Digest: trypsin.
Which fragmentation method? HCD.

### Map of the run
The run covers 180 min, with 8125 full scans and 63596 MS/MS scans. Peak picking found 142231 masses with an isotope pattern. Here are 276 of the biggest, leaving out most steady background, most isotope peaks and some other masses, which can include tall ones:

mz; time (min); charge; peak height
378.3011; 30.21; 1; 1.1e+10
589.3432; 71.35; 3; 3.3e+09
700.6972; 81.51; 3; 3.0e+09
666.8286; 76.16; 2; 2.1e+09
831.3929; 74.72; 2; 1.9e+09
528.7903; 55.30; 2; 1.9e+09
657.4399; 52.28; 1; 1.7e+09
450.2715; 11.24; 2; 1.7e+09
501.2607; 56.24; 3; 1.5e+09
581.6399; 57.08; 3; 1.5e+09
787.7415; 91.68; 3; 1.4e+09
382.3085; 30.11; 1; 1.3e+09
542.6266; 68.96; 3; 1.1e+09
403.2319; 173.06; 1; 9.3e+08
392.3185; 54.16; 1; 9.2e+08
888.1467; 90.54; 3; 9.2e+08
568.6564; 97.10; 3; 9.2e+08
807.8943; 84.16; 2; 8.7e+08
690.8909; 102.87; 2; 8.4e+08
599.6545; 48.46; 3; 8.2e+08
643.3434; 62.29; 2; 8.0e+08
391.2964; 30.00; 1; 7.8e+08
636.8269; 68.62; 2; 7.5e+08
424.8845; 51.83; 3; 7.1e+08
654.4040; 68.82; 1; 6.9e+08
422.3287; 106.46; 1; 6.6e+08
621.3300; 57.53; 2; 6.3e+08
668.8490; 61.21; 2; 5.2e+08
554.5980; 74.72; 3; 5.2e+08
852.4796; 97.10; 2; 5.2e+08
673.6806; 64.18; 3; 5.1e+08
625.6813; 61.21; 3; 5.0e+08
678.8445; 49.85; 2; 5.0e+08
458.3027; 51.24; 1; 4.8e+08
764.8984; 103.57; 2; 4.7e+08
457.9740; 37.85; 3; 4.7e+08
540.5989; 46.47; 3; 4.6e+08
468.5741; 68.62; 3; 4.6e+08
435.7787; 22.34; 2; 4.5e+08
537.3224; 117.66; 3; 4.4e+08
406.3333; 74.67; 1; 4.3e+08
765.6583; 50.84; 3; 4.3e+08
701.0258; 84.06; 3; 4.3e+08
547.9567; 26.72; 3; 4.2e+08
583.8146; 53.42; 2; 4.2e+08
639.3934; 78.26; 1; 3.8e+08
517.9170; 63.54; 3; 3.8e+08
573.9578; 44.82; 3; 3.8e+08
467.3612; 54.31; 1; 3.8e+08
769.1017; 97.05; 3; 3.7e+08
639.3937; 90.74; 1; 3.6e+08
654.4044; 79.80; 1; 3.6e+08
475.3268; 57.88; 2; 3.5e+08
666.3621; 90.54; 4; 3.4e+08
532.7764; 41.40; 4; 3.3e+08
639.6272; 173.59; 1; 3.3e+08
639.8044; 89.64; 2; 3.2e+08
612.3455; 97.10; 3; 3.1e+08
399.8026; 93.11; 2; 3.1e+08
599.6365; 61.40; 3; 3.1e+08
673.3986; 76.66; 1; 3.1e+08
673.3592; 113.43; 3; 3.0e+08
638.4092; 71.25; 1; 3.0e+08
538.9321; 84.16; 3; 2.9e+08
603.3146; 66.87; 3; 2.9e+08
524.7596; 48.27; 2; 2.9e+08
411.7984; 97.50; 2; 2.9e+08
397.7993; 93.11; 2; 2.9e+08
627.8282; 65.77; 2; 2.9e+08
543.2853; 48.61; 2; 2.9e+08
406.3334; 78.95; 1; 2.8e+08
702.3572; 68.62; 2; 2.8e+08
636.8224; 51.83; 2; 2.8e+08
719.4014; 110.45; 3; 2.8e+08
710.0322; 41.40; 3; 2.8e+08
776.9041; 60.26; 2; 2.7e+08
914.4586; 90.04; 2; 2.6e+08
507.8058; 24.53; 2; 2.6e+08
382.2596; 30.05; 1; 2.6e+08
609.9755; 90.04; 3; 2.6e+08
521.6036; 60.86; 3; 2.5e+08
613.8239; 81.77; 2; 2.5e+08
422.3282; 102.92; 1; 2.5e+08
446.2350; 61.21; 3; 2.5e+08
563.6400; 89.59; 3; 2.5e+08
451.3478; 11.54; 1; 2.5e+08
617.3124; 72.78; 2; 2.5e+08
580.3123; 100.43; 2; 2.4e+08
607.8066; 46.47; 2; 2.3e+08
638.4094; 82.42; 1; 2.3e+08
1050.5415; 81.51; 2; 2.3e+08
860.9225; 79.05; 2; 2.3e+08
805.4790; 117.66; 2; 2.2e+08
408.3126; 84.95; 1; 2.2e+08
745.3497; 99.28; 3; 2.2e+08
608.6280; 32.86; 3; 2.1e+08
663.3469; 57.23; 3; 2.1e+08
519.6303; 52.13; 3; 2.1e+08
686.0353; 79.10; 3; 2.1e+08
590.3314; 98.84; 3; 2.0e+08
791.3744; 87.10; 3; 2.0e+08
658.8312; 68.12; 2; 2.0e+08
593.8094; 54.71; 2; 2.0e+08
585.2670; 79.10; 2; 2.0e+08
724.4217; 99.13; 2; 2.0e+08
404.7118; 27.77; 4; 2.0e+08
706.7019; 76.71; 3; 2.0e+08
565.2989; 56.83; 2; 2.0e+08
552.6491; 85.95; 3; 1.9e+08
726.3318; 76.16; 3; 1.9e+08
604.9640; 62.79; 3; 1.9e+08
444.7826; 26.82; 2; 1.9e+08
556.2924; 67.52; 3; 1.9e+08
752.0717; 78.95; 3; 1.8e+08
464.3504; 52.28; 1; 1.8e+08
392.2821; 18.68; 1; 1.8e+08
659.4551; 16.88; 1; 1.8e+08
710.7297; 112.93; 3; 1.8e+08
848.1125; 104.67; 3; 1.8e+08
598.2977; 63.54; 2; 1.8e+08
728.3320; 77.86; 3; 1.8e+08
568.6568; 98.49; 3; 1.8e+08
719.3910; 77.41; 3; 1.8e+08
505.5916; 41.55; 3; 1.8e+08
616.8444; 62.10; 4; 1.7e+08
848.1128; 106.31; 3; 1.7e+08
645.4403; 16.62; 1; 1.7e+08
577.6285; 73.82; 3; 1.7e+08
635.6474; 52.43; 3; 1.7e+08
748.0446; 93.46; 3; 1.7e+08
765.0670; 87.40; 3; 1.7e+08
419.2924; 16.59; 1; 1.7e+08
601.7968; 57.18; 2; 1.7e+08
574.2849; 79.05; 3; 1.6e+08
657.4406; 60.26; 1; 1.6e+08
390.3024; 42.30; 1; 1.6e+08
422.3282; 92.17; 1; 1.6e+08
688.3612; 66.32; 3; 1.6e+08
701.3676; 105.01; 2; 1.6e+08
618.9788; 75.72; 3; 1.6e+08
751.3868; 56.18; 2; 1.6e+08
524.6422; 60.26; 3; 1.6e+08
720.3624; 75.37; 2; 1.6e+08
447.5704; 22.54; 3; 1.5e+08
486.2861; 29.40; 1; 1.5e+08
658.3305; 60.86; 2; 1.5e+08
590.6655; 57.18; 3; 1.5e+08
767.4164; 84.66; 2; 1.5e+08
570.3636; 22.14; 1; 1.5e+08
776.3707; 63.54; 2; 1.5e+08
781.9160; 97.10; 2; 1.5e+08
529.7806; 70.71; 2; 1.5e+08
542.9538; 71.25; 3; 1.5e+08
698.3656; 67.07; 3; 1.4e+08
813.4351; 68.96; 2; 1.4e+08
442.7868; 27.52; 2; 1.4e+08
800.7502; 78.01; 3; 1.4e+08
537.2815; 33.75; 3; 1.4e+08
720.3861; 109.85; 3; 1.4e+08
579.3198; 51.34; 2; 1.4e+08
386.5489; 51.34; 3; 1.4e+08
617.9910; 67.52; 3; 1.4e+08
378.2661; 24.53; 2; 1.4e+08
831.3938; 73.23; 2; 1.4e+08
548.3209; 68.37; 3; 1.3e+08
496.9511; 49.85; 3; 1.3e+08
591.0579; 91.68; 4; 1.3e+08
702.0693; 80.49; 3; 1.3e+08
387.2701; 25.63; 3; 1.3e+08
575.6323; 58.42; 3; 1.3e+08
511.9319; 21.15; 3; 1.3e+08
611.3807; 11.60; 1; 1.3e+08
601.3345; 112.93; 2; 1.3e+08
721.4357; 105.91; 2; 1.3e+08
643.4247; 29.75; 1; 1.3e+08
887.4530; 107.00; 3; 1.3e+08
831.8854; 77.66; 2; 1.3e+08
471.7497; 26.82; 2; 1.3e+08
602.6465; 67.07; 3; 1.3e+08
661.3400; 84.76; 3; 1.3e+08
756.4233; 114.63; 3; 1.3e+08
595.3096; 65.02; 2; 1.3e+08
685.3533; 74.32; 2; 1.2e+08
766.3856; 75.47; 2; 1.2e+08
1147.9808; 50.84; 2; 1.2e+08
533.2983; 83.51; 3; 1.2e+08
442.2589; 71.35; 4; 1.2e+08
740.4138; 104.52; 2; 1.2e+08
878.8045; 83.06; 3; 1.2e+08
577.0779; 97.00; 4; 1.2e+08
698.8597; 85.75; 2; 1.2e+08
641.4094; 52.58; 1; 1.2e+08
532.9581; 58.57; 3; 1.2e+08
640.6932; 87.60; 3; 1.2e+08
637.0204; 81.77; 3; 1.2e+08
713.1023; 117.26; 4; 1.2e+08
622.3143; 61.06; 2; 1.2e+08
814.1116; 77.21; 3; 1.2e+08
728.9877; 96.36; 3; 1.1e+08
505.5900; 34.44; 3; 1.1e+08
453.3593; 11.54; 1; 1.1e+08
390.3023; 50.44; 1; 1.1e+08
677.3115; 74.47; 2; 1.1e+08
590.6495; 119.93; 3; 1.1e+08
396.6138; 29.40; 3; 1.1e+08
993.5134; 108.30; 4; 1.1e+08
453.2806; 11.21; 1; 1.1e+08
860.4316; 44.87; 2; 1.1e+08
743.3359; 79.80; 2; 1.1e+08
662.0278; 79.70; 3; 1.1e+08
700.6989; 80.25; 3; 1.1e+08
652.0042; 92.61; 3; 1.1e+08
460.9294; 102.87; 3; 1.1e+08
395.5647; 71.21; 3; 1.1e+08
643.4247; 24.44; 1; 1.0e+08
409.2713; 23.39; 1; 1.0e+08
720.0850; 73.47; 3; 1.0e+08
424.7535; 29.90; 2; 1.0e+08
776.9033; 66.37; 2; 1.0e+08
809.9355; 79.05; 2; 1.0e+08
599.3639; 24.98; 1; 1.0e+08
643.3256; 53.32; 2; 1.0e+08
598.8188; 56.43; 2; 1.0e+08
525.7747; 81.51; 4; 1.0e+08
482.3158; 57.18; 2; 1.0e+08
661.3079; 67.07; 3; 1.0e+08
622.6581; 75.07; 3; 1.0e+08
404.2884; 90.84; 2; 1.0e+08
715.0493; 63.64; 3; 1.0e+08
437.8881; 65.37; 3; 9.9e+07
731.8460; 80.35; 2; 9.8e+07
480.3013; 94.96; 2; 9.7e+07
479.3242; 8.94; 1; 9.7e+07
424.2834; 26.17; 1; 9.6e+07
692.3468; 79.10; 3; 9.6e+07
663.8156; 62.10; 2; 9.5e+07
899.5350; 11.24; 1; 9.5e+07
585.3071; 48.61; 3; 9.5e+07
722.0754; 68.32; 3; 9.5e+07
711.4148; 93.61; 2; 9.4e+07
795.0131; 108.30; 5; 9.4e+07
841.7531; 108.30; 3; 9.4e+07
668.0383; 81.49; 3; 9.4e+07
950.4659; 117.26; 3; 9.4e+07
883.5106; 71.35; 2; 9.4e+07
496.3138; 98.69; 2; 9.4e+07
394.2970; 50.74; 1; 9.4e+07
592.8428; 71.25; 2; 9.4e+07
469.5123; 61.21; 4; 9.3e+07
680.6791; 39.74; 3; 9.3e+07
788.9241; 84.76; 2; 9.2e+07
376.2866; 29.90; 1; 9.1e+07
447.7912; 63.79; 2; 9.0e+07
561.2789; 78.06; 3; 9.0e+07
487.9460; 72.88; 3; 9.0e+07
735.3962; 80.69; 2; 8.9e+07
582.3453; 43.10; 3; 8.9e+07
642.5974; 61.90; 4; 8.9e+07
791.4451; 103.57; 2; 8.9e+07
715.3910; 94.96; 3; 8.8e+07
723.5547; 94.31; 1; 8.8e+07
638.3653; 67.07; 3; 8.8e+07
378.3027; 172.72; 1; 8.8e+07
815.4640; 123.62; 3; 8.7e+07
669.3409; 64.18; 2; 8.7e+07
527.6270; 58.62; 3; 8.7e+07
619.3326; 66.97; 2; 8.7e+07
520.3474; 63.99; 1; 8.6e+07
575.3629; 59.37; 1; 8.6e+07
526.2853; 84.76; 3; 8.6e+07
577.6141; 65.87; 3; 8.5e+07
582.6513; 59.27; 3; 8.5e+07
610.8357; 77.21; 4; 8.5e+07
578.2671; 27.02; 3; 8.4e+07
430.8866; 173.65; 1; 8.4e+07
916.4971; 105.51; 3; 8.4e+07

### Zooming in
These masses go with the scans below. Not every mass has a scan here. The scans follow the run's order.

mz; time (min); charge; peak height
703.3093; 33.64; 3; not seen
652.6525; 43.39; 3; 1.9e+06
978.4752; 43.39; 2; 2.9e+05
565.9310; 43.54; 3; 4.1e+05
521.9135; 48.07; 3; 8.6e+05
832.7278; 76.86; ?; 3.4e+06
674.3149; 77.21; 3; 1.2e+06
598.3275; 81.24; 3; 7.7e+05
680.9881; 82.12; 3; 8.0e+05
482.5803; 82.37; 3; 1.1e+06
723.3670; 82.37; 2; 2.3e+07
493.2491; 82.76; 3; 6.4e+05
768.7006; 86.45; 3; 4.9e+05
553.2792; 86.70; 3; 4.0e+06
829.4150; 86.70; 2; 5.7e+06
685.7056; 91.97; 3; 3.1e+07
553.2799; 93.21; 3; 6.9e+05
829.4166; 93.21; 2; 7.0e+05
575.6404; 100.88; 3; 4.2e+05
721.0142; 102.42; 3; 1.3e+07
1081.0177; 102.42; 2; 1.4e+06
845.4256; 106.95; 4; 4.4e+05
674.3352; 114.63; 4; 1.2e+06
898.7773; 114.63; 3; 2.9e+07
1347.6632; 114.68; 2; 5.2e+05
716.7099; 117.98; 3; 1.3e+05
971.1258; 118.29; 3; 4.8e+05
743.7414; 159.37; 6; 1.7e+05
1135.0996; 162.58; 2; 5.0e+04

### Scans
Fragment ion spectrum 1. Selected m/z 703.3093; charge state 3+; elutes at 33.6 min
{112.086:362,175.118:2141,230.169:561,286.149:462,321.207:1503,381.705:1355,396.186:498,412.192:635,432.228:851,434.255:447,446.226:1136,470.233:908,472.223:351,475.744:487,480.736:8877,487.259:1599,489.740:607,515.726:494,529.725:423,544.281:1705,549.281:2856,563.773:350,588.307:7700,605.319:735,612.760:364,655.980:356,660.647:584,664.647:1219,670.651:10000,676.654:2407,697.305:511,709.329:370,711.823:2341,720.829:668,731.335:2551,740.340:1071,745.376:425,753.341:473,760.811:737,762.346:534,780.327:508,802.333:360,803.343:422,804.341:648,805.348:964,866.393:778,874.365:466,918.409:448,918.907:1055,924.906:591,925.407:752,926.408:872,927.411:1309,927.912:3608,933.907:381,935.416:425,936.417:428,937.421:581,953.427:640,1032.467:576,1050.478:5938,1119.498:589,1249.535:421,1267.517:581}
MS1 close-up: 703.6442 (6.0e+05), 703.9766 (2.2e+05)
Sequences that fit:
1. [TMTpro]-EDGRES[Phospho]PSYDTPSQR	almost certain, 99%
Assigned peaks:
ion	m/z
R-NH3 immonium	112.086
y1	175.118
y2-NH3	286.149
b4++	381.705
b1	434.255
b5++	446.226
y4-NH3	470.233
b6-H3PO4++	480.736
y4	487.259
b6++	529.725
b2	549.281
y5	588.307
b8-H2O++	612.760
prec-H3PO4+++	670.651
prec-H2O+++	697.305
b10-H3PO4++	711.823
y13-H3PO4++	731.335
b4-NH3	745.376
b10++	760.811
b11-H3PO4++	762.346
y13++	780.327
b11-H2O++	802.333
y7	866.393
b14-H3PO4++	918.409
y8-H2O	935.416
y8-H2O isotope	936.417
y8	953.427
y9-H2O	1032.467
y9	1050.478
y10-H3PO4	1119.498

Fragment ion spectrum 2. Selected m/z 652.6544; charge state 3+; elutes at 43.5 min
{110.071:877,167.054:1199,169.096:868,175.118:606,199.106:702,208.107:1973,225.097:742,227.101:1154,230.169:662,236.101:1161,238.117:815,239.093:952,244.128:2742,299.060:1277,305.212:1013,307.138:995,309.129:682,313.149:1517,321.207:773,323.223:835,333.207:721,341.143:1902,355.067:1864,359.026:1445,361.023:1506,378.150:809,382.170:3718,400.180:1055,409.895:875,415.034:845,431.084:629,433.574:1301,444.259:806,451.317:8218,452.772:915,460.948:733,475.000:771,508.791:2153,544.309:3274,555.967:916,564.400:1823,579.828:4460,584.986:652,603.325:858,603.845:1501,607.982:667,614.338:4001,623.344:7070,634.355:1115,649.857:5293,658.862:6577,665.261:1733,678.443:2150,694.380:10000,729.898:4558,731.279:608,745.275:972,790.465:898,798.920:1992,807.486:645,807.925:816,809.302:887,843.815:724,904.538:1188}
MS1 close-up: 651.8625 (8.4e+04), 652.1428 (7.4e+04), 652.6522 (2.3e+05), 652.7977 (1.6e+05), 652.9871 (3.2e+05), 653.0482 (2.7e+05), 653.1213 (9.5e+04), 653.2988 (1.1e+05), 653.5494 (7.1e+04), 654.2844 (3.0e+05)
Sequences that fit:
1. [TMTpro]-RPAASSAAAASAAASS[Phospho]PAG	highly likely, 85%
2. [TMTpro]-RPAASSAAAASAAAS[Phospho]SPAG	less likely, 5%
The peaks do not settle the modification site.
Assigned peaks, taking the likeliest candidate:
ion	m/z
internal PA	169.096
y3	244.128
cleaved tag	305.212
y4-H3PO4	313.149
y5-H3PO4	400.180
b8++	508.791
b9++	544.309
b10++	579.828
b11-H2O++	614.338
b11++	623.344
b12-H2O++	649.857
b12++	658.862
b13++	694.380
b14++	729.898
b16-H3PO4++	807.925

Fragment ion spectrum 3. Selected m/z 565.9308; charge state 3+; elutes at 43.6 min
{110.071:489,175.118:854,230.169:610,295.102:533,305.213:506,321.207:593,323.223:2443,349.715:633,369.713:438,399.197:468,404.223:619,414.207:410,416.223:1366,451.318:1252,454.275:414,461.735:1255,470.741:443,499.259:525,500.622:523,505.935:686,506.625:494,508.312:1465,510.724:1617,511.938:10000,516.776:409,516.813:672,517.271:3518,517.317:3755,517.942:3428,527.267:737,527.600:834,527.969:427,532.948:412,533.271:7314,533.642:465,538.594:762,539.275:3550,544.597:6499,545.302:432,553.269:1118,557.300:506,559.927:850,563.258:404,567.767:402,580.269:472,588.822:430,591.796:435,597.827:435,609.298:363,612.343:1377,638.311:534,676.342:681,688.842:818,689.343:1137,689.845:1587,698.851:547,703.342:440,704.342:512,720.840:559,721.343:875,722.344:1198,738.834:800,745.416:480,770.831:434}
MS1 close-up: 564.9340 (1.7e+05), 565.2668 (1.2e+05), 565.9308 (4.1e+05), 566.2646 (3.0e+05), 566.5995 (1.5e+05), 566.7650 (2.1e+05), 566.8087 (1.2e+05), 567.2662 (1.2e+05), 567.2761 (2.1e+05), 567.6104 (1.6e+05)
Sequences that fit:
1. [TMTpro]-YNRS[Phospho]DIM[Oxidation]PSGR	highly likely, 85%
Assigned peaks:
ion	m/z
y1	175.118
cleaved tag	305.213
b3++	369.713
y4-NH3	399.197
b4-H3PO4++	404.223
y4	416.223
b5-H3PO4++	461.735
y5-CH4SO	499.259
b5++	510.724
prec-H3PO4+++	533.271
prec-CH4SO+++	544.597
prec-H2O+++	559.927
y5	563.258
b7-H3PO4++	591.796
y6-CH4SO	612.343
y6	676.342

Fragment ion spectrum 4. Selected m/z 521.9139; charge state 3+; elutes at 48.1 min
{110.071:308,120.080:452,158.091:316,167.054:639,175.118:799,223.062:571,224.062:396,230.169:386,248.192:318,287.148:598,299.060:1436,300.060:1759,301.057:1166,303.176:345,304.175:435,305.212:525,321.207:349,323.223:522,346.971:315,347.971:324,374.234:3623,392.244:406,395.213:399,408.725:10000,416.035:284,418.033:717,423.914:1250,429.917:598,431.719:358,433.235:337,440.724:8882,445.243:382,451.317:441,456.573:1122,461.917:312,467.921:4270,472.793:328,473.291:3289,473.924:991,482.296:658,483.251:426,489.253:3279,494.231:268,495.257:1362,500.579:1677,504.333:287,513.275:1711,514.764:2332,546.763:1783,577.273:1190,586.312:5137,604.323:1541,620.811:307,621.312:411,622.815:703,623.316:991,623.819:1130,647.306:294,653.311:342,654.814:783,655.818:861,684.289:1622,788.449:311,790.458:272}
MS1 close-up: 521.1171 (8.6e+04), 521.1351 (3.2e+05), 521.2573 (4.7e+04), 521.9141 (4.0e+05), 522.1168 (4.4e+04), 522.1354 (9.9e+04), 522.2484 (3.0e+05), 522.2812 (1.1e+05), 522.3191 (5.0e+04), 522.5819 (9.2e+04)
Sequences that fit:
1. [TMTpro]-S[Phospho]PDFRPSM[Oxidation]AR	less likely, 35%
Assigned peaks:
ion	m/z
F immonium	120.080
y1-NH3	158.091
y1	175.118
cleaved tag	305.212
y7-CH4SO++	408.725
y7-H2O++	431.719
y7++	440.724
b5-H3PO4++	445.243
prec-H3PO4+++	489.253
b5++	494.231
prec-CH4SO+++	500.579
y5-CH4SO	513.275
y9-CH4SO++	514.764
y9++	546.763
y5	577.273
b3-H3PO4	586.312
b3	684.289

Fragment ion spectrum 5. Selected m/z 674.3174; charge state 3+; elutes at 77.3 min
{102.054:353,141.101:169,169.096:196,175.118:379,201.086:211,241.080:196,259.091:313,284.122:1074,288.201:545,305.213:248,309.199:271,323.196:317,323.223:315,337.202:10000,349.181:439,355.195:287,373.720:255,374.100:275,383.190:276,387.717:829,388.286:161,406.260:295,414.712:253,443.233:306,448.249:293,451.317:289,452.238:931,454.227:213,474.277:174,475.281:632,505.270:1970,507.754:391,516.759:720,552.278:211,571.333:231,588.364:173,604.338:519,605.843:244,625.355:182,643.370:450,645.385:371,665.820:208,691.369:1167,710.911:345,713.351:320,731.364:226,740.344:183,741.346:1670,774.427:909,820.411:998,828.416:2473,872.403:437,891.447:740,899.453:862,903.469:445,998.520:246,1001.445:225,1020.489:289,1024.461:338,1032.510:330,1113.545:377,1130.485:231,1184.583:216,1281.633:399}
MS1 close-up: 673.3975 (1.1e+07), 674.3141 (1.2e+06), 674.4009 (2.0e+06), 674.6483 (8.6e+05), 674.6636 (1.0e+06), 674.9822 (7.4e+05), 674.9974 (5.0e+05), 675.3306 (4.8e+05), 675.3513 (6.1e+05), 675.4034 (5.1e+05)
Sequences that fit:
1. [TMTpro]-TLS[Phospho]GEEEAESVGVSSR	highly likely, 95%
Assigned peaks:
ion	m/z
E immonium	102.054
y1	175.118
cleaved tag	305.213
y3	349.181
b1	406.260
y4	448.249
y5	505.270
b3-H3PO4	588.364
y6	604.338
b4-H3PO4	645.385
y7	691.369
b5-H3PO4	774.427
y8	820.411
b5	872.403
y9	891.447
b6-H3PO4	903.469
b6	1001.445
y10	1020.489
b7-H3PO4	1032.510
b7	1130.485

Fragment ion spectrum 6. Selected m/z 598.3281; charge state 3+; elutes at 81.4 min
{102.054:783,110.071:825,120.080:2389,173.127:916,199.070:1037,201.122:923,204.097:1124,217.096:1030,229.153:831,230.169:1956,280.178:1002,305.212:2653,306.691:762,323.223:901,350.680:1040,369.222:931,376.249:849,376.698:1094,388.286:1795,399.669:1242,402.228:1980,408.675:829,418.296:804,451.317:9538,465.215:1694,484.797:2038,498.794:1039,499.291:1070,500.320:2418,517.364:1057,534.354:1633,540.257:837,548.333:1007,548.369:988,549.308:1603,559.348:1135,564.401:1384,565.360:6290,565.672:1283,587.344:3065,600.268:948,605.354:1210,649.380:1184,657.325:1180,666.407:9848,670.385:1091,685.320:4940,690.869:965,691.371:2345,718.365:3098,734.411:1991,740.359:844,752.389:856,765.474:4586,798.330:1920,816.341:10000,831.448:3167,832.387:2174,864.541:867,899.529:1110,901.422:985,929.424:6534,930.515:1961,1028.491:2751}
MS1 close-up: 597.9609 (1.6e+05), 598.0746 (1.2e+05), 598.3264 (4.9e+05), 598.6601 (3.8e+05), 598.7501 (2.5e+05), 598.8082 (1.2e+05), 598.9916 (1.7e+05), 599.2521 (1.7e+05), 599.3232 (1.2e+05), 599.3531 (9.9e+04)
Sequences that fit:
1. [TMTpro]-T[Phospho]GGSEIVVTNK[TMTpro]	highly likely, 90%
Assigned peaks:
ion	m/z
E immonium	102.054
internal VT-CO	173.127
internal VT	201.122
cleaved tag	305.212
y1	451.317
y2-NH3	548.333
y2	565.360
prec-H3PO4+++	565.672
b3	600.268
y3-NH3	649.380
y3	666.407
b5-H3PO4	718.365
y4	765.474
b5-H2O	798.330
b5	816.341
b6-H3PO4	831.448
y5	864.541
b6	929.424
b7-H3PO4	930.515
b7	1028.491

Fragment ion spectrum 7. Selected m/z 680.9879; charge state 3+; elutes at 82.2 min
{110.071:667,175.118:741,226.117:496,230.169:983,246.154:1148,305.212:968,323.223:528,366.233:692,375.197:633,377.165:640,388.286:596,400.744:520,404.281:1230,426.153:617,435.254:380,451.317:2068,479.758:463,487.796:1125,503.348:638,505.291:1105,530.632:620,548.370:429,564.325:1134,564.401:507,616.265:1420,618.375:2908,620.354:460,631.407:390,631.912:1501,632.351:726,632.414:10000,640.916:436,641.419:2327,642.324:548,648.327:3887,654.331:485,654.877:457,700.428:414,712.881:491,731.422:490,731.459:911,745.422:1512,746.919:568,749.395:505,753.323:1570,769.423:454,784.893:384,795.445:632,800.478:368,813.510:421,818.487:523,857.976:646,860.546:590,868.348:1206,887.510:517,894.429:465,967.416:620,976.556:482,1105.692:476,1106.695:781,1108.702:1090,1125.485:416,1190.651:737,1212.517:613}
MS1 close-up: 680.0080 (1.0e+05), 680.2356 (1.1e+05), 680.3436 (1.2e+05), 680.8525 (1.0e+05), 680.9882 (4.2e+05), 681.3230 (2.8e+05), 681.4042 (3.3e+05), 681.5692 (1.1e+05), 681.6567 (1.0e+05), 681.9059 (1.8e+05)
Sequences that fit:
1. [TMTpro]-EALLSSAVDHGS[Phospho]DEAR	almost certain, 99%
Assigned peaks:
ion	m/z
H immonium	110.071
y1	175.118
y2	246.154
cleaved tag	305.212
y3	375.197
y7-H3PO4++	377.165
y7++	426.153
b2	505.291
y6-H3PO4	616.265
b3	618.375
prec-H3PO4+++	648.327
b4	731.459
y7-H3PO4	753.323
b13-H3PO4++	784.893
b5-H2O	800.478
b5	818.487
y8-H3PO4	868.348
b6-H2O	887.510
y9-H3PO4	967.416
b7	976.556
y11-H3PO4	1125.485
b9	1190.651
y12-H3PO4	1212.517

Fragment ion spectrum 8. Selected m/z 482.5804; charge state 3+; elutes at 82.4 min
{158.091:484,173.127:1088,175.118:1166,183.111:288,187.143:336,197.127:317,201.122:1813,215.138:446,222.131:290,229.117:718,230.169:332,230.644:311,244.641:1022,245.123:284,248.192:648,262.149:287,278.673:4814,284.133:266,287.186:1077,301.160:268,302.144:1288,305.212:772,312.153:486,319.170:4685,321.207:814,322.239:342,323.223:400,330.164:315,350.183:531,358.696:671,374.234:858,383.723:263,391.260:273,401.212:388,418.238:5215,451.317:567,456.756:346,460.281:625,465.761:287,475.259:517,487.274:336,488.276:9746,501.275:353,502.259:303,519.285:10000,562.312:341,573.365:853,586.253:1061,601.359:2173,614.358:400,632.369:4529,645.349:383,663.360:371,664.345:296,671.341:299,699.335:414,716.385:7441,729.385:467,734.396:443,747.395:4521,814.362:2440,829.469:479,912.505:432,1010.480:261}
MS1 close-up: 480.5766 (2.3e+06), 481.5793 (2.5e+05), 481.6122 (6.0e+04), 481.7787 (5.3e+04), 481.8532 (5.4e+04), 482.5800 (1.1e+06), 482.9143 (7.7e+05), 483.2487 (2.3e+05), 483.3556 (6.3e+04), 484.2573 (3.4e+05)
Sequences that fit:
1. [TMTpro]-S[Phospho]NLDITVGSR	almost certain, 99%
Assigned peaks:
ion	m/z
y1-NH3	158.091
internal TV-CO	173.127
y1	175.118
internal TV-H2O	183.111
internal IT-CO	187.143
internal IT-H2O	197.127
internal TV	201.122
internal IT	215.138
internal LD	229.117
y2-NH3	245.123
y2	262.149
y3-H2O	301.160
y3-NH3	302.144
cleaved tag	305.212
internal DIT-H2O	312.153
y3	319.170
internal DIT	330.164
y4-NH3	401.212
y4	418.238
b2-H3PO4	488.276
y5-H2O	501.275
y5-NH3	502.259
y5	519.285
b2	586.253
b3-H3PO4	601.359
y6-H2O	614.358
y6	632.369
a3	671.341
b3	699.335
b4-H3PO4	716.385
y7-H2O	729.385
y7	747.395
b4	814.362
b5-H3PO4	829.469
b6-H2O	1010.480

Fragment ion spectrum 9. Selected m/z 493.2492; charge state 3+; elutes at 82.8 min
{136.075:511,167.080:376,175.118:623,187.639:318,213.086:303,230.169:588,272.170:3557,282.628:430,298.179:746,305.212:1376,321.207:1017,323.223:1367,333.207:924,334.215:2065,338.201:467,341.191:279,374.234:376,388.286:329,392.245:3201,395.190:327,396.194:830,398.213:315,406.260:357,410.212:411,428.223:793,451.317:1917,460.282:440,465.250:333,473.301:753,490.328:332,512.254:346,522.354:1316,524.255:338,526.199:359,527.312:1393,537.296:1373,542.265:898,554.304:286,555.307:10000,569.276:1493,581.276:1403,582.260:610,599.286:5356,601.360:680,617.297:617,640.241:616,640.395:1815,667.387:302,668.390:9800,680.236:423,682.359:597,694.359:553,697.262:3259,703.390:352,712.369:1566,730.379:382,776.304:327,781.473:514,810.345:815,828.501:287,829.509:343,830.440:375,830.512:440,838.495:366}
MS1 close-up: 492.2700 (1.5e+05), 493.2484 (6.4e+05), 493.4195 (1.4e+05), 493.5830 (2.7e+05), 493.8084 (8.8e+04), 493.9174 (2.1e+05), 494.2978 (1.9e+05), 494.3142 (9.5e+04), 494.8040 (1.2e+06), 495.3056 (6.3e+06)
Sequences that fit:
1. [TMTpro]-SYLLGNSS[Phospho]PR	highly likely, 95%
2. [TMTpro]-SYLLGNS[Phospho]SPR	less likely, 5%
The peaks do not settle the modification site.
Assigned peaks, taking the likeliest candidate:
ion	m/z
Y immonium	136.075
y1	175.118
y2	272.170
cleaved tag	305.212
y3-H3PO4	341.191
b1	392.245
y4-H3PO4	428.223
y4	526.199
a2	527.312
b2-H2O	537.296
y5-H3PO4	542.265
b2	555.307
y6-H3PO4	599.286
y5	640.241
a3	640.395
b3	668.390
y6-NH3	680.236
y6	697.262
y7-H3PO4	712.369
b4	781.473
y7	810.345
b5	838.495

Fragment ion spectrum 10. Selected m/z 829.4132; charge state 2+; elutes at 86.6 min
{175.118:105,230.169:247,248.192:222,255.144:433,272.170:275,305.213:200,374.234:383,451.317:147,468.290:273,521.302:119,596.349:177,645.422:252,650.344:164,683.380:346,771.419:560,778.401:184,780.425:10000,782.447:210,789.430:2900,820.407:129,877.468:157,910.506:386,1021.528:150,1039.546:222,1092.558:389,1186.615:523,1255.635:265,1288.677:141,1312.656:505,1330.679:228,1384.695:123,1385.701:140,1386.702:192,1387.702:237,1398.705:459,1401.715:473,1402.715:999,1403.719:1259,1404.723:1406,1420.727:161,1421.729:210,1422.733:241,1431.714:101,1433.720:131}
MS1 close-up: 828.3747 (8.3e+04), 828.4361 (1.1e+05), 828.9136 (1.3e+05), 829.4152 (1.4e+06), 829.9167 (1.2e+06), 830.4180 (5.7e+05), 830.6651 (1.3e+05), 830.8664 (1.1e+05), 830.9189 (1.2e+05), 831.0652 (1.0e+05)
Sequences that fit:
1. [TMTpro]-S[Phospho]FEQVSGAPVPR	almost certain, 99%
Assigned peaks:
ion	m/z
y1	175.118
y2-NH3	255.144
y2	272.170
cleaved tag	305.213
y4	468.290
b2-H3PO4	521.302
y6	596.349
b3-H3PO4	650.344
y7	683.380
b4-H3PO4	778.401
prec-H3PO4++	780.425
y8	782.447
prec-H2O++	820.407
b5-H3PO4	877.468
y9	910.506
b7-H3PO4	1021.528
y10	1039.546
b8-H3PO4	1092.558
y11	1186.615
b10-H3PO4	1288.677

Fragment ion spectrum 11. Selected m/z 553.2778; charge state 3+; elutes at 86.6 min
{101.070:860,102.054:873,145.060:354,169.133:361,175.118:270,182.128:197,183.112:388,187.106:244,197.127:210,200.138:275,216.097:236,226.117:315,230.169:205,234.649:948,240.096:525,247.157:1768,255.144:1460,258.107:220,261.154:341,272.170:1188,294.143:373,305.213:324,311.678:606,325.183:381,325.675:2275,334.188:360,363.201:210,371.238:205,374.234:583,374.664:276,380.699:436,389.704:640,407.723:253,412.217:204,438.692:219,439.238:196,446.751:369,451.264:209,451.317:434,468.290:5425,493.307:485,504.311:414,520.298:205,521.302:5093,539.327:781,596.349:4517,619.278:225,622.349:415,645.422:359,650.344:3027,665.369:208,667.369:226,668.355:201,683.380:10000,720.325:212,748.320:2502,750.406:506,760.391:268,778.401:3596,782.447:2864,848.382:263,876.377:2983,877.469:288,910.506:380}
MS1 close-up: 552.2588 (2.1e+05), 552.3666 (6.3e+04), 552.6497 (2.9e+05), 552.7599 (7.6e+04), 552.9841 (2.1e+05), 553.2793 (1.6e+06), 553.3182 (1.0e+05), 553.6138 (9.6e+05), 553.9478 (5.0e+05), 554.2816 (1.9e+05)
Same neutral mass as scan 10, at another charge and at about the same time. The peaks in common include scan 10's y1, y2, y4, y6, y7, y8 and y9.
Sequences that fit:
1. [TMTpro]-S[Phospho]FEQVSGAPVPR	almost certain, 99%
Assigned peaks:
ion	m/z
Q immonium	101.070
E immonium	102.054
internal SG	145.060
internal PV-CO	169.133
y1	175.118
internal VS	187.106
internal PV	197.127
internal SGA	216.097
internal GAP	226.117
y4++	234.649
internal EQ-H2O	240.096
y2-NH3	255.144
internal EQ	258.107
y2	272.170
cleaved tag	305.213
internal GAPV	325.183
y3	371.238
y9-H2O++	446.751
y4-NH3	451.264
y4	468.290
b2-H3PO4	521.302
y5	539.327
y6	596.349
b2	619.278
b3-H3PO4	650.344
y7-H2O	665.369
y7	683.380
a3	720.325
b3	748.320
b4-H3PO4	778.401
y8	782.447
a4	848.382
b4	876.377
b5-H3PO4	877.469
y9	910.506

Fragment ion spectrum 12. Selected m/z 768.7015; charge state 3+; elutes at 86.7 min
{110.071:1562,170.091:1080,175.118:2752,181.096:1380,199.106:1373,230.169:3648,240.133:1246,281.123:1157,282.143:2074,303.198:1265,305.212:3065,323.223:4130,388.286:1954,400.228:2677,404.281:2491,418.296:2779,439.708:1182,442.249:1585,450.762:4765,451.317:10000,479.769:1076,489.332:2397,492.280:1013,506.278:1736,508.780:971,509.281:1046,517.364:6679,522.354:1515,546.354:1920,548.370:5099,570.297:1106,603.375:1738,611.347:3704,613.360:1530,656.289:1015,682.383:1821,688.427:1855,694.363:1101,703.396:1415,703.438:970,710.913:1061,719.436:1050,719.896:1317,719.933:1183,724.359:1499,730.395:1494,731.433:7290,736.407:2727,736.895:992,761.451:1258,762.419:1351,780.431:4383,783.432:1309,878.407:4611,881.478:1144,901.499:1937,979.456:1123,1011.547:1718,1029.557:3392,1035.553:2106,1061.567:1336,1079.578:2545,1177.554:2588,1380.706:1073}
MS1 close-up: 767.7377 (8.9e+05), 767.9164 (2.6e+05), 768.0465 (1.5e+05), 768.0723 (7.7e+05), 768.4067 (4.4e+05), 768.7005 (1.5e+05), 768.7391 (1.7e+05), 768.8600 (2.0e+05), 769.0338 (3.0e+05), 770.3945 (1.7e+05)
Sequences that fit:
1. [TMTpro]-LAGGQTS[Phospho]QPTTPLTS[Phospho]PQR	about even, 60%
2. [TMTpro]-LAGGQT[Phospho]SQPTTPLTS[Phospho]PQR	less likely, 25%
3. [TMTpro]-LAGGQTS[Phospho]QPTTPLT[Phospho]SPQR	less likely, 10%
The peaks do not settle the modification site.
Assigned peaks, taking the likeliest candidate:
ion	m/z
y1	175.118
cleaved tag	305.212
y3	400.228
b1	418.296
y7++	439.708
b2	489.332
b3	546.354
y5-H3PO4	570.297
b4	603.375
a5	703.438
b5	731.433
y7-H3PO4	780.431
y7	878.407
y8-H3PO4	881.478
b7-H3PO4	901.499
y8	979.456
b8-H3PO4	1029.557
y10-H3PO4	1079.578
y10	1177.554

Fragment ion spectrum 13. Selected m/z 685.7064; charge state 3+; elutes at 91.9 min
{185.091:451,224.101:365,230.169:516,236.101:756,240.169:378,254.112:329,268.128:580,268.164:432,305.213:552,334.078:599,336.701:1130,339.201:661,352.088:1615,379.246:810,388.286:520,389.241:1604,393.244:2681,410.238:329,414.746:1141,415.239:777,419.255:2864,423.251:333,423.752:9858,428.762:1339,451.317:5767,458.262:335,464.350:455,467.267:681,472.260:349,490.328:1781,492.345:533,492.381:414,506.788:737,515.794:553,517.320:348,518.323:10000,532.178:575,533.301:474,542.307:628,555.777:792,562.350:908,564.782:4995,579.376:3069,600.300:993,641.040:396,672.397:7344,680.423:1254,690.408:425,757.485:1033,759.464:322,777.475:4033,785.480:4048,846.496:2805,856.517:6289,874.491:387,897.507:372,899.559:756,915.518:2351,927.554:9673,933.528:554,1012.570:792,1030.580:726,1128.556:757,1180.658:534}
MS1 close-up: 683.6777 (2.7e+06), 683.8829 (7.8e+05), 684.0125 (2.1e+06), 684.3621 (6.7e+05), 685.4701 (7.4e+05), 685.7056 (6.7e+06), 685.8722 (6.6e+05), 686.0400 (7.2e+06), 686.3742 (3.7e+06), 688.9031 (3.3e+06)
Sequences that fit:
1. [TMTpro]-NVPGLAAPSS[Phospho]PTQK[TMTpro]	almost certain, 98%
Assigned peaks:
ion	m/z
internal PS	185.091
internal PGL	268.164
cleaved tag	305.213
internal PSS[Phospho]-H2O	334.078
internal PGLA	339.201
internal PSS[Phospho]	352.088
y4++	389.241
internal PGLAA	410.238
b1	419.255
y5-H3PO4++	423.752
y1	451.317
y6-H3PO4++	467.267
a2	490.328
y7-H3PO4++	515.794
b2	518.323
y7-H2O++	555.777
y2-NH3	562.350
y7++	564.782
y2	579.376
y8++	600.300
b4	672.397
y3	680.423
a5	757.485
y4-H2O	759.464
y4	777.475
b5	785.480
y5-H3PO4	846.496
b6	856.517
a7	899.559
b7	927.554
y6-H3PO4	933.528
y7-H3PO4	1030.580
y7	1128.556
b10-H3PO4	1180.658

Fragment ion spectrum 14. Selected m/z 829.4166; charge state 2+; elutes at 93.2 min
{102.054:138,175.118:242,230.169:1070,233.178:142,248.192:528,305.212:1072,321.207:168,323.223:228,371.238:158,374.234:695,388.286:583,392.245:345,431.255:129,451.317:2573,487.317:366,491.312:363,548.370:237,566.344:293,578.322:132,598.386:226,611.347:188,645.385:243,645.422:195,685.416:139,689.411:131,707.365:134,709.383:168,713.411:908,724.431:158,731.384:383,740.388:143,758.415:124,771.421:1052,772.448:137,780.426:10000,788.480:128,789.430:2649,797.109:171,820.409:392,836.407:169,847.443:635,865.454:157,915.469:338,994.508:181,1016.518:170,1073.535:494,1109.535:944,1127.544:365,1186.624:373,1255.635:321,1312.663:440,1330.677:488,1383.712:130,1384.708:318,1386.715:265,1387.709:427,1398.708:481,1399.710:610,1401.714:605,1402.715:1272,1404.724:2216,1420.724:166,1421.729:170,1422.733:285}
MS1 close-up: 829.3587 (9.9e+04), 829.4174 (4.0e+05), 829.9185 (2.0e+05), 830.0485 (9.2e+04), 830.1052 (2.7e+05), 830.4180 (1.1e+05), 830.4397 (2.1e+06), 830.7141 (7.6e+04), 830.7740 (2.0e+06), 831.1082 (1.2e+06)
Sequences that fit:
1. [TMTpro]-S[Phospho]LGTSDFDK[TMTpro]	almost certain, 98%
Assigned peaks:
ion	m/z
cleaved tag	305.212
y1	451.317
b2-H3PO4	487.317
y2	566.344
b4-H3PO4	645.385
y3	713.411
prec-H3PO4++	780.426
prec-H2O++	820.409
b6-H3PO4	847.443
y5	915.469
b7-H3PO4	994.508
y6	1016.518
y7	1073.535
b8-H3PO4	1109.535
y8	1186.624

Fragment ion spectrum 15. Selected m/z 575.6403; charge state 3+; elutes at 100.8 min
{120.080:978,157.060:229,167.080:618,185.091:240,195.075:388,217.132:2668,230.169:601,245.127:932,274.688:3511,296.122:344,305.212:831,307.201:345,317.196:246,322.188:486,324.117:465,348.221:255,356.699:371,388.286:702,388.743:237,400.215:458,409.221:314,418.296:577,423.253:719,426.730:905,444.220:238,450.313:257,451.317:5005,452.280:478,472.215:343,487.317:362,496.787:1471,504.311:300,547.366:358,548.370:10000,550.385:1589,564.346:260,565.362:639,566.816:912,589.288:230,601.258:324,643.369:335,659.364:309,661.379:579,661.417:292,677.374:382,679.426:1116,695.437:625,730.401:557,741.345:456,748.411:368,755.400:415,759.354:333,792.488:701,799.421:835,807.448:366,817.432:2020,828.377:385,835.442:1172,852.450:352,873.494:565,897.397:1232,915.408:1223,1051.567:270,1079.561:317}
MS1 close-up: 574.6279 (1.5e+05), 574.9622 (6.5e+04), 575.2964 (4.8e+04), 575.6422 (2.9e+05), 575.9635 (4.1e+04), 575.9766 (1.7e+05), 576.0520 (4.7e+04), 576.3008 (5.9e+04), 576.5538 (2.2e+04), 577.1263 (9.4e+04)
Sequences that fit:
1. [TMTpro]-IS[Phospho]SSSSPFPK[TMTpro]	more likely than not, 80%
2. [TMTpro]-ISS[Phospho]SSSPFPK[TMTpro]	less likely, 15%
3. [TMTpro]-ISSS[Phospho]SSPFPK[TMTpro]	less likely, 5%
The peaks do not settle the modification site.
Assigned peaks, taking the likeliest candidate:
ion	m/z
F immonium	120.080
internal SP-H2O	167.080
internal SP	185.091
internal PF-CO	217.132
internal PF	245.127
y2++	274.688
cleaved tag	305.212
y3++	348.221
b1	418.296
y1	451.317
b2-H3PO4	487.317
y2	548.370
b4-H3PO4	661.379
y3	695.437
b4-H2O	741.345
b5-H3PO4	748.411
b4	759.354
y4	792.488
b5-H2O	828.377
b6-H3PO4	835.442
b6-H2O	915.408
b8-H3PO4	1079.561

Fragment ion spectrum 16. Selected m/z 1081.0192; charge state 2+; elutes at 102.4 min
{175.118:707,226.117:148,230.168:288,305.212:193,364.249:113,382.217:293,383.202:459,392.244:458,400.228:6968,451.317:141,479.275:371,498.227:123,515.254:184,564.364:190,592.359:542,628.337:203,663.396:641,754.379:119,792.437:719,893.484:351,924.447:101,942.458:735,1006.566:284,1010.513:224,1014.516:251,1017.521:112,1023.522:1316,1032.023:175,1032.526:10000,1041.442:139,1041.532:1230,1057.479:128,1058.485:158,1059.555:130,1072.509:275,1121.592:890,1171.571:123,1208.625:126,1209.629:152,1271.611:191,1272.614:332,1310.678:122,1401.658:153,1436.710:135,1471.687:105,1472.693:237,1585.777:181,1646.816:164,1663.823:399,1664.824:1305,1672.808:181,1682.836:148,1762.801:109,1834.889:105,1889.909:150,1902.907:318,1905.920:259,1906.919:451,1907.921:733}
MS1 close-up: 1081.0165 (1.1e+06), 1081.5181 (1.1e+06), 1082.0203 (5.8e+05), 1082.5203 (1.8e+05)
Sequences that fit:
1. [TMTpro]-SSLAETLDSTGS[Phospho]LDPQR	more likely than not, 80%
2. [TMTpro]-SSLAETLDST[Phospho]GSLDPQR	less likely, 15%
The peaks do not settle the modification site.
Assigned peaks, taking the likeliest candidate:
ion	m/z
y1	175.118
internal PQ	226.117
cleaved tag	305.212
a1	364.249
y3-H2O	382.217
y3-NH3	383.202
b1	392.244
y3	400.228
b2	479.275
y4-NH3	498.227
y4	515.254
a3	564.364
b3	592.359
y5	628.337
b4	663.396
y7-H3PO4	754.379
b5	792.437
b6	893.484
y9-H3PO4	942.458
b7	1006.566
prec-H3PO4++	1032.023
y10-H3PO4	1057.479
y10-H3PO4 isotope	1058.485
prec-NH3++	1072.509
b8	1121.592
b9	1208.625
b9 isotope	1209.629
y12-H3PO4	1271.611
y14-H3PO4	1471.687
b14-H3PO4	1663.823

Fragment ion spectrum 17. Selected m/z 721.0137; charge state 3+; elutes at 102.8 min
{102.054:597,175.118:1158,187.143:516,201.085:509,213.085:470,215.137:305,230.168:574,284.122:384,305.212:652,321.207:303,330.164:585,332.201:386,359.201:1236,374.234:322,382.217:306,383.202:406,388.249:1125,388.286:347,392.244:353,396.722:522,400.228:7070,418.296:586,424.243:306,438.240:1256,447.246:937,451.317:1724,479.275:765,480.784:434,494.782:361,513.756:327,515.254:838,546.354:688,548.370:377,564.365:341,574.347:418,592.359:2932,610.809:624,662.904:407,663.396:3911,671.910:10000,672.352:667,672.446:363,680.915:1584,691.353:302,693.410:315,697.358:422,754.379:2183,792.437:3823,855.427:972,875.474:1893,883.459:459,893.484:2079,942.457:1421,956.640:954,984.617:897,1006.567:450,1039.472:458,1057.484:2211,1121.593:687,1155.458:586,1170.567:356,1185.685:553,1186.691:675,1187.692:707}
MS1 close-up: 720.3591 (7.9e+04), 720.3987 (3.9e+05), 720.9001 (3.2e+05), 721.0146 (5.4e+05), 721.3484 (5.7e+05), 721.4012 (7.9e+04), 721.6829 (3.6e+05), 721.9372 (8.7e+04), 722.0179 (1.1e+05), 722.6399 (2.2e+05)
Sequences that fit:
1. [TMTpro]-SSLAETLDSTGS[Phospho]LDPQR	highly likely, 95%
Assigned peaks:
ion	m/z
E immonium	102.054
y1	175.118
internal TL-CO	187.143
internal AE	201.085
internal DP	213.085
internal TL	215.137
cleaved tag	305.212
internal TLD	330.164
y3-H2O	382.217
y3-NH3	383.202
b1	392.244
y3	400.228
b2	479.275
y4	515.254
a3	564.365
b3-H2O	574.347
b3	592.359
b4	663.396
y6-H3PO4	697.358
y7-H3PO4	754.379
b5	792.437
y8-H3PO4	855.427
b6-H2O	875.474
b6	893.484
y9-H3PO4	942.457
b7	1006.567
y10-H3PO4	1057.484
b8	1121.593
y10	1155.458
y11-H3PO4	1170.567

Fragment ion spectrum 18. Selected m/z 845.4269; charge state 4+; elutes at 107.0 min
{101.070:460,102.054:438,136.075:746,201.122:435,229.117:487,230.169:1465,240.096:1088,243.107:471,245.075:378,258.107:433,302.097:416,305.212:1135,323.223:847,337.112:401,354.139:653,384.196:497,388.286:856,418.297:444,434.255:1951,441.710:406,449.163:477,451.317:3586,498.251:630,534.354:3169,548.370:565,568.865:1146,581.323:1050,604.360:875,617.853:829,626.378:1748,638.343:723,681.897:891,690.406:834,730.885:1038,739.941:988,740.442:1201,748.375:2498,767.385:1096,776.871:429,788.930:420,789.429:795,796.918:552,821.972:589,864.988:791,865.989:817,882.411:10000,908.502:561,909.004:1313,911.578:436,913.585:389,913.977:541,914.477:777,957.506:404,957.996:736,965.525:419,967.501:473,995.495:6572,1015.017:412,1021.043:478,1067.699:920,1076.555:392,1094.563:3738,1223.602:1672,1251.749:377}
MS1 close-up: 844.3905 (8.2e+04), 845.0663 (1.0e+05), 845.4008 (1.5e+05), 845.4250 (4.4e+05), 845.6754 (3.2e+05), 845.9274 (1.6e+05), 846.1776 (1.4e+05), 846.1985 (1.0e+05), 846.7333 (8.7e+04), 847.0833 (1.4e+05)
Sequences that fit:
1. [TMTpro]-EFGEDLVEQNSSYVQDS[Phospho]PSK[TMTpro]K[TMTpro]	almost certain, 99%
Assigned peaks:
ion	m/z
Q immonium	101.070
E immonium	102.054
Y immonium	136.075
internal DL-CO	201.122
internal DL	229.117
internal EQ-H2O	240.096
internal QN	243.107
internal ED	245.075
internal EQ	258.107
internal GED	302.097
cleaved tag	305.212
b1	434.255
internal FGED	449.163
y1	451.317
y4++	534.354
y5-H3PO4++	568.865
b2	581.323
y5++	617.853
y6-H3PO4++	626.378
b3	638.343
y7-H3PO4++	690.406
y7-NH3++	730.885
y8-H3PO4++	739.941
y8-H3PO4++ isotope	740.442
b4	767.385
y8++	788.930
y8++ isotope	789.429
y10-H3PO4++	864.988
b5	882.411
y11-H3PO4++	908.502
y10++	913.977
y10++ isotope	914.477
y12-H3PO4++	965.525
a6	967.501
b6	995.495
y4	1067.699
b7-H2O	1076.555
b7	1094.563
b8	1223.602
y6-H3PO4	1251.749

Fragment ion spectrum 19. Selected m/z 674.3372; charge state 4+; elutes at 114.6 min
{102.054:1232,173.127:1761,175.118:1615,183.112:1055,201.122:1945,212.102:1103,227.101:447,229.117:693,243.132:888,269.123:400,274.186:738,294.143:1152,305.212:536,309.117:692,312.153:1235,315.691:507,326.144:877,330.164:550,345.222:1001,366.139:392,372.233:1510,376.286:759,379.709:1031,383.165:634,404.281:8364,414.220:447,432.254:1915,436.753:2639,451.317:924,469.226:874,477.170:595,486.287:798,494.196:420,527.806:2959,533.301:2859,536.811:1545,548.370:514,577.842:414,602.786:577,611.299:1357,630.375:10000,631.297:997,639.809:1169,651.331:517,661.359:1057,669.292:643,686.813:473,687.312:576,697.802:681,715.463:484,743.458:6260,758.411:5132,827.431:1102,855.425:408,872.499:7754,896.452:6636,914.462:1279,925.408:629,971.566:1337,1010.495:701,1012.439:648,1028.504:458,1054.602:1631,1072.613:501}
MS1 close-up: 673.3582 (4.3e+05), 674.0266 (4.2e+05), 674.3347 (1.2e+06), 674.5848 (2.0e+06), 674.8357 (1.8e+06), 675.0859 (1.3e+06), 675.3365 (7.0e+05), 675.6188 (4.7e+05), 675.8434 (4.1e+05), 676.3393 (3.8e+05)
Sequences that fit:
1. [TMTpro]-VPEIEVTVEGPNNSS[Phospho]PQTSAVR	almost certain, 99%
Assigned peaks:
ion	m/z
E immonium	102.054
internal VT-CO	173.127
y1	175.118
internal VT-H2O	183.112
internal VT	201.122
internal PN	212.102
internal PE	227.101
internal EV	229.117
internal EI	243.132
internal GPN	269.123
y2	274.186
cleaved tag	305.212
internal EVT-H2O	312.153
internal PNN	326.144
internal EVT	330.164
y3	345.222
a1	376.286
y7++	379.709
internal GPNN	383.165
b1	404.281
y8-H3PO4++	414.220
y4	432.254
internal PEIE	469.226
y5	533.301
b3	630.375
y6	661.359
y12++	669.292
y13++	697.802
a4	715.463
b4	743.458
y7	758.411
y8-H3PO4	827.431
b5	872.499
y9-H3PO4	914.462
y8	925.408
b6	971.566
y9	1012.439
y10-H3PO4	1028.504
b7-H2O	1054.602
b7	1072.613

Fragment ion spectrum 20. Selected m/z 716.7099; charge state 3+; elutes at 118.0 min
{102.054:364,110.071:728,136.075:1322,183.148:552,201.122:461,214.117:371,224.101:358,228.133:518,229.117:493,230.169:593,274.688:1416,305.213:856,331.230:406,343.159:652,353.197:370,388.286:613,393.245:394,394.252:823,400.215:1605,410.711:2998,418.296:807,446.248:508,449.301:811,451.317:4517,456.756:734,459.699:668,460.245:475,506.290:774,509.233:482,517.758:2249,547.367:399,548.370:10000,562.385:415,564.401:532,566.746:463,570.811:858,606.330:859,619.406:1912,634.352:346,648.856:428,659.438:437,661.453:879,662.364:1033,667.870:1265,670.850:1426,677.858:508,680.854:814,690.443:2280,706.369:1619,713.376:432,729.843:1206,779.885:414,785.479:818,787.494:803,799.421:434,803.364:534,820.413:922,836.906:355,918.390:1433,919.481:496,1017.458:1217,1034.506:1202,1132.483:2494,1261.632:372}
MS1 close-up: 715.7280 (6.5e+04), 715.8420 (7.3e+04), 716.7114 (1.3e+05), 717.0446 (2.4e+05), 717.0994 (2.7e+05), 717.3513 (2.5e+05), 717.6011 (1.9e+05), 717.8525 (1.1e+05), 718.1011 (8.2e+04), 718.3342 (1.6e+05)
Sequences that fit:
1. [TMTpro]-IS[Phospho]M[Oxidation]ADVDLNVAAPK[TMTpro]	almost certain, 98%
Assigned peaks:
ion	m/z
internal DL-CO	201.122
internal NV	214.117
internal LN	228.133
internal DL	229.117
y2++	274.688
cleaved tag	305.213
internal DLN	343.159
b1	418.296
y1	451.317
y2	548.370
y3	619.406
b3-H3PO4	634.352
y4	690.443
b4	803.364
b5-H3PO4	820.413
b5	918.390
b6-H3PO4	919.481
b6	1017.458
b7-H3PO4	1034.506
b7	1132.483
b9-H3PO4	1261.632

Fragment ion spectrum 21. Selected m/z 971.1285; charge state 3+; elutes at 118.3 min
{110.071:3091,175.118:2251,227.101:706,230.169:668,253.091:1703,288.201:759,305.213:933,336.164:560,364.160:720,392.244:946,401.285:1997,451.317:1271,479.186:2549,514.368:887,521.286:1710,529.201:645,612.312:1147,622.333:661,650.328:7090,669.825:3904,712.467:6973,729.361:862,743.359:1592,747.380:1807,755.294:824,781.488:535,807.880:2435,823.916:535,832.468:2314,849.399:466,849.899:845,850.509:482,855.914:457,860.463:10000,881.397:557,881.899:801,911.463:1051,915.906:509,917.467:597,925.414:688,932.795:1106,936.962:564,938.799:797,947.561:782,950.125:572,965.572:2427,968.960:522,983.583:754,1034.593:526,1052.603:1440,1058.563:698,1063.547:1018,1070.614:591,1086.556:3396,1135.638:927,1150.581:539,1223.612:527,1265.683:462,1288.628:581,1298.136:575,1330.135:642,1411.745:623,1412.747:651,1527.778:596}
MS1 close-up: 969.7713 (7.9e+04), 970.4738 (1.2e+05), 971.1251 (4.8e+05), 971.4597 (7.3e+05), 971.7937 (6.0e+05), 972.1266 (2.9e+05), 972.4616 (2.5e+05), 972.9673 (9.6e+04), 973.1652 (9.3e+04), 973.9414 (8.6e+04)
Sequences that fit:
1. [TMTpro]-SEEPLPEHDFEM[Oxidation]SPSS[Phospho]PTLLLR	highly likely, 95%
Assigned peaks:
ion	m/z
H immonium	110.071
y1	175.118
internal EP	227.101
internal HD	253.091
y2	288.201
cleaved tag	305.213
internal PEH	364.160
b1	392.244
y3	401.285
internal PEHD	479.186
y4	514.368
b2	521.286
internal EHDF	529.201
b8++	612.312
a3	622.333
b3	650.328
b9++	669.825
y6	712.467
b10++	743.359
b4	747.380
internal PEHDFE	755.294
y7-H3PO4	781.488
b11++	807.880
a5	832.468
b5	860.463
b12++	881.397
b12++ isotope	881.899
b13-H2O++	915.906
y9-H3PO4	965.572
y10-H3PO4	1052.603
a7	1058.563
y9	1063.547
b7	1086.556
y10	1150.581
b8	1223.612

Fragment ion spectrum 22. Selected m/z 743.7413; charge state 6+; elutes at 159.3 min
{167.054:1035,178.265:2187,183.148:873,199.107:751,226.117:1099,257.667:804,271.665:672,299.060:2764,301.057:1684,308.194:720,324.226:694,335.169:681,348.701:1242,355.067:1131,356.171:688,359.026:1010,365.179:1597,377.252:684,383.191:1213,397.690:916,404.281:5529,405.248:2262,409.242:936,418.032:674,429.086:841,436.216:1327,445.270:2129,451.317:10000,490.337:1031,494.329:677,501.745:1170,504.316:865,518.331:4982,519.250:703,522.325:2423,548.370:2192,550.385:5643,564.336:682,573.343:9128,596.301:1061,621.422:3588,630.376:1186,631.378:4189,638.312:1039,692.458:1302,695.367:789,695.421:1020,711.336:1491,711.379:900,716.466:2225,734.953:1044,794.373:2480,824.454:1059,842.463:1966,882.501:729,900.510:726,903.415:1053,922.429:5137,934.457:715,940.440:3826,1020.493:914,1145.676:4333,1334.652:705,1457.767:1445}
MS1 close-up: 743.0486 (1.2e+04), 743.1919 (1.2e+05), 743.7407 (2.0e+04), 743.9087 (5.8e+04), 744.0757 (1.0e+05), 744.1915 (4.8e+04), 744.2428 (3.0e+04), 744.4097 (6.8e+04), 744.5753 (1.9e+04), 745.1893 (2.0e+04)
Sequences that fit:
1. [TMTpro]-AS[Phospho]PATQPPPLLPPSTPGPDATVVGSAPTPLLPPSATAAVK[TMTpro]	highly likely, 90%
Assigned peaks:
ion	m/z
internal TP	199.107
internal QP	226.117
internal PPL	308.194
internal PLL	324.226
internal PPST	383.191
internal PPPL	405.248
internal PTPL	409.242
b2-H3PO4	445.270
y1	451.317
internal PPPLL	518.331
internal PTPLL	522.325
y2	550.385
y9-H2O++	564.336
y9++	573.343
y3	621.422
y4	692.458
b4	711.336
y12++	734.953
b5-H2O	794.373
b6-H3PO4	842.463
b6-H2O	922.429
b6	940.440
y9	1145.676
b11	1457.767

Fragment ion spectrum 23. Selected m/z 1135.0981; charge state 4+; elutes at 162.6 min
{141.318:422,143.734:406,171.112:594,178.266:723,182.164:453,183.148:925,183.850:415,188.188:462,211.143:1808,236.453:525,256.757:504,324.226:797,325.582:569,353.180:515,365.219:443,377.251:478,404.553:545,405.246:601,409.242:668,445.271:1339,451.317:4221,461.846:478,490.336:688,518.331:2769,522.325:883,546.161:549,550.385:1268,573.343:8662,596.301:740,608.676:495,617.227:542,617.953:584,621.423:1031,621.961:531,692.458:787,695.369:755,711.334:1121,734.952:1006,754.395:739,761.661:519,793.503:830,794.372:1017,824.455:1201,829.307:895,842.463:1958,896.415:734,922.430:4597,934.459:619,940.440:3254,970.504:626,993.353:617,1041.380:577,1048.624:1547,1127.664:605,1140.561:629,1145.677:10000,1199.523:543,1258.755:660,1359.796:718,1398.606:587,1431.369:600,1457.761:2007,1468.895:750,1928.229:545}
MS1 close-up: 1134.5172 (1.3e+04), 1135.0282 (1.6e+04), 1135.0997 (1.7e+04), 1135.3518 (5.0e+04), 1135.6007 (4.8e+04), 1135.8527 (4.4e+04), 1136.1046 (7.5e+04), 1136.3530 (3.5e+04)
Sequences that fit:
1. [TMTpro]-AS[Phospho]PATQPPPLLPPST[Phospho]PGPDATVVGSAPTPLLPPSATAAVK[TMTpro]	less likely, 35%
2. [TMTpro]-AS[Phospho]PATQPPPLLPPS[Phospho]TPGPDATVVGSAPTPLLPPSATAAVK[TMTpro]	less likely, 15%
3. [TMTpro]-AS[Phospho]PATQPPPLLPPSTPGPDATVVGSAPT[Phospho]PLLPPSATAAVK[TMTpro]	less likely, 15%
4. [TMTpro]-AS[Phospho]PATQPPPLLPPSTPGPDATVVGS[Phospho]APTPLLPPSATAAVK[TMTpro]	less likely, 15%
The peaks do not settle the modification site.
Assigned peaks, taking the likeliest candidate:
ion	m/z
internal AV	171.112
internal PL-CO	183.148
internal PL	211.143
internal PLL	324.226
internal PPSA	353.180
internal PPPL	405.246
internal PTPL	409.242
b2-H3PO4	445.271
y1	451.317
internal PPPLL	518.331
internal PTPLL	522.325
y2	550.385
y9++	573.343
internal PPST[Phospho]PG	617.227
y3	621.423
y4	692.458
b4	711.334
y12++	734.952
y5	793.503
b5-H2O	794.372
b6-H3PO4	842.463
b6-H2O	922.430
b6	940.440
y8	1048.624
y9-H2O	1127.664
y9	1145.677
y10	1258.755
b11-H3PO4	1359.796
b11	1457.761
y12	1468.895

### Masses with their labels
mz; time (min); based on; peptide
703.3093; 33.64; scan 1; [TMTpro]-EDGRES[Phospho]PSYDTPSQR
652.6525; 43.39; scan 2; [TMTpro]-RPAASSAAAASAAASS[Phospho]PAG (site uncertain)
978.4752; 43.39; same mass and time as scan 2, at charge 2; [TMTpro]-RPAASSAAAASAAASS[Phospho]PAG (site uncertain)
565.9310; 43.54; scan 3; [TMTpro]-YNRS[Phospho]DIM[Oxidation]PSGR
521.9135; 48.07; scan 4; [TMTpro]-S[Phospho]PDFRPSM[Oxidation]AR (only a guess)
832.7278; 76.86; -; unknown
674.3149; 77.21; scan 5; [TMTpro]-TLS[Phospho]GEEEAESVGVSSR
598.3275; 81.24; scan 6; [TMTpro]-T[Phospho]GGSEIVVTNK[TMTpro]
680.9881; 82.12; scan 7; [TMTpro]-EALLSSAVDHGS[Phospho]DEAR
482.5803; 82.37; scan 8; [TMTpro]-S[Phospho]NLDITVGSR
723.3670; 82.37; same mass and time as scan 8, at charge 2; [TMTpro]-S[Phospho]NLDITVGSR
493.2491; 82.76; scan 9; [TMTpro]-SYLLGNSS[Phospho]PR (site uncertain)
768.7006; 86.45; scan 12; [TMTpro]-LAGGQTS[Phospho]QPTTPLTS[Phospho]PQR (site uncertain)
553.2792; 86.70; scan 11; [TMTpro]-S[Phospho]FEQVSGAPVPR
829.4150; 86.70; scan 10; [TMTpro]-S[Phospho]FEQVSGAPVPR
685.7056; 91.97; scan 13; [TMTpro]-NVPGLAAPSS[Phospho]PTQK[TMTpro]
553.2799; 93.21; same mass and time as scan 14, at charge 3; [TMTpro]-S[Phospho]LGTSDFDK[TMTpro]
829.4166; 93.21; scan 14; [TMTpro]-S[Phospho]LGTSDFDK[TMTpro]
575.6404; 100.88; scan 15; [TMTpro]-IS[Phospho]SSSSPFPK[TMTpro] (site uncertain)
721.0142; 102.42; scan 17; [TMTpro]-SSLAETLDSTGS[Phospho]LDPQR
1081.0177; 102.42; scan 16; [TMTpro]-SSLAETLDSTGS[Phospho]LDPQR (site uncertain)
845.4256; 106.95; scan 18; [TMTpro]-EFGEDLVEQNSSYVQDS[Phospho]PSK[TMTpro]K[TMTpro]
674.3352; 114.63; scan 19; [TMTpro]-VPEIEVTVEGPNNSS[Phospho]PQTSAVR
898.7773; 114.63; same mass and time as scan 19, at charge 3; [TMTpro]-VPEIEVTVEGPNNSS[Phospho]PQTSAVR
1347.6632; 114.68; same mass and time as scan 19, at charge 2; [TMTpro]-VPEIEVTVEGPNNSS[Phospho]PQTSAVR
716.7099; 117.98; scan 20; [TMTpro]-IS[Phospho]M[Oxidation]ADVDLNVAAPK[TMTpro]
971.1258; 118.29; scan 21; [TMTpro]-SEEPLPEHDFEM[Oxidation]SPSS[Phospho]PTLLLR
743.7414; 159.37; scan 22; [TMTpro]-AS[Phospho]PATQPPPLLPPSTPGPDATVVGSAPTPLLPPSATAAVK[TMTpro]
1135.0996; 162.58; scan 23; [TMTpro]-AS[Phospho]PATQPPPLLPPST[Phospho]PGPDATVVGSAPTPLLPPSATAAVK[TMTpro] (only a guess)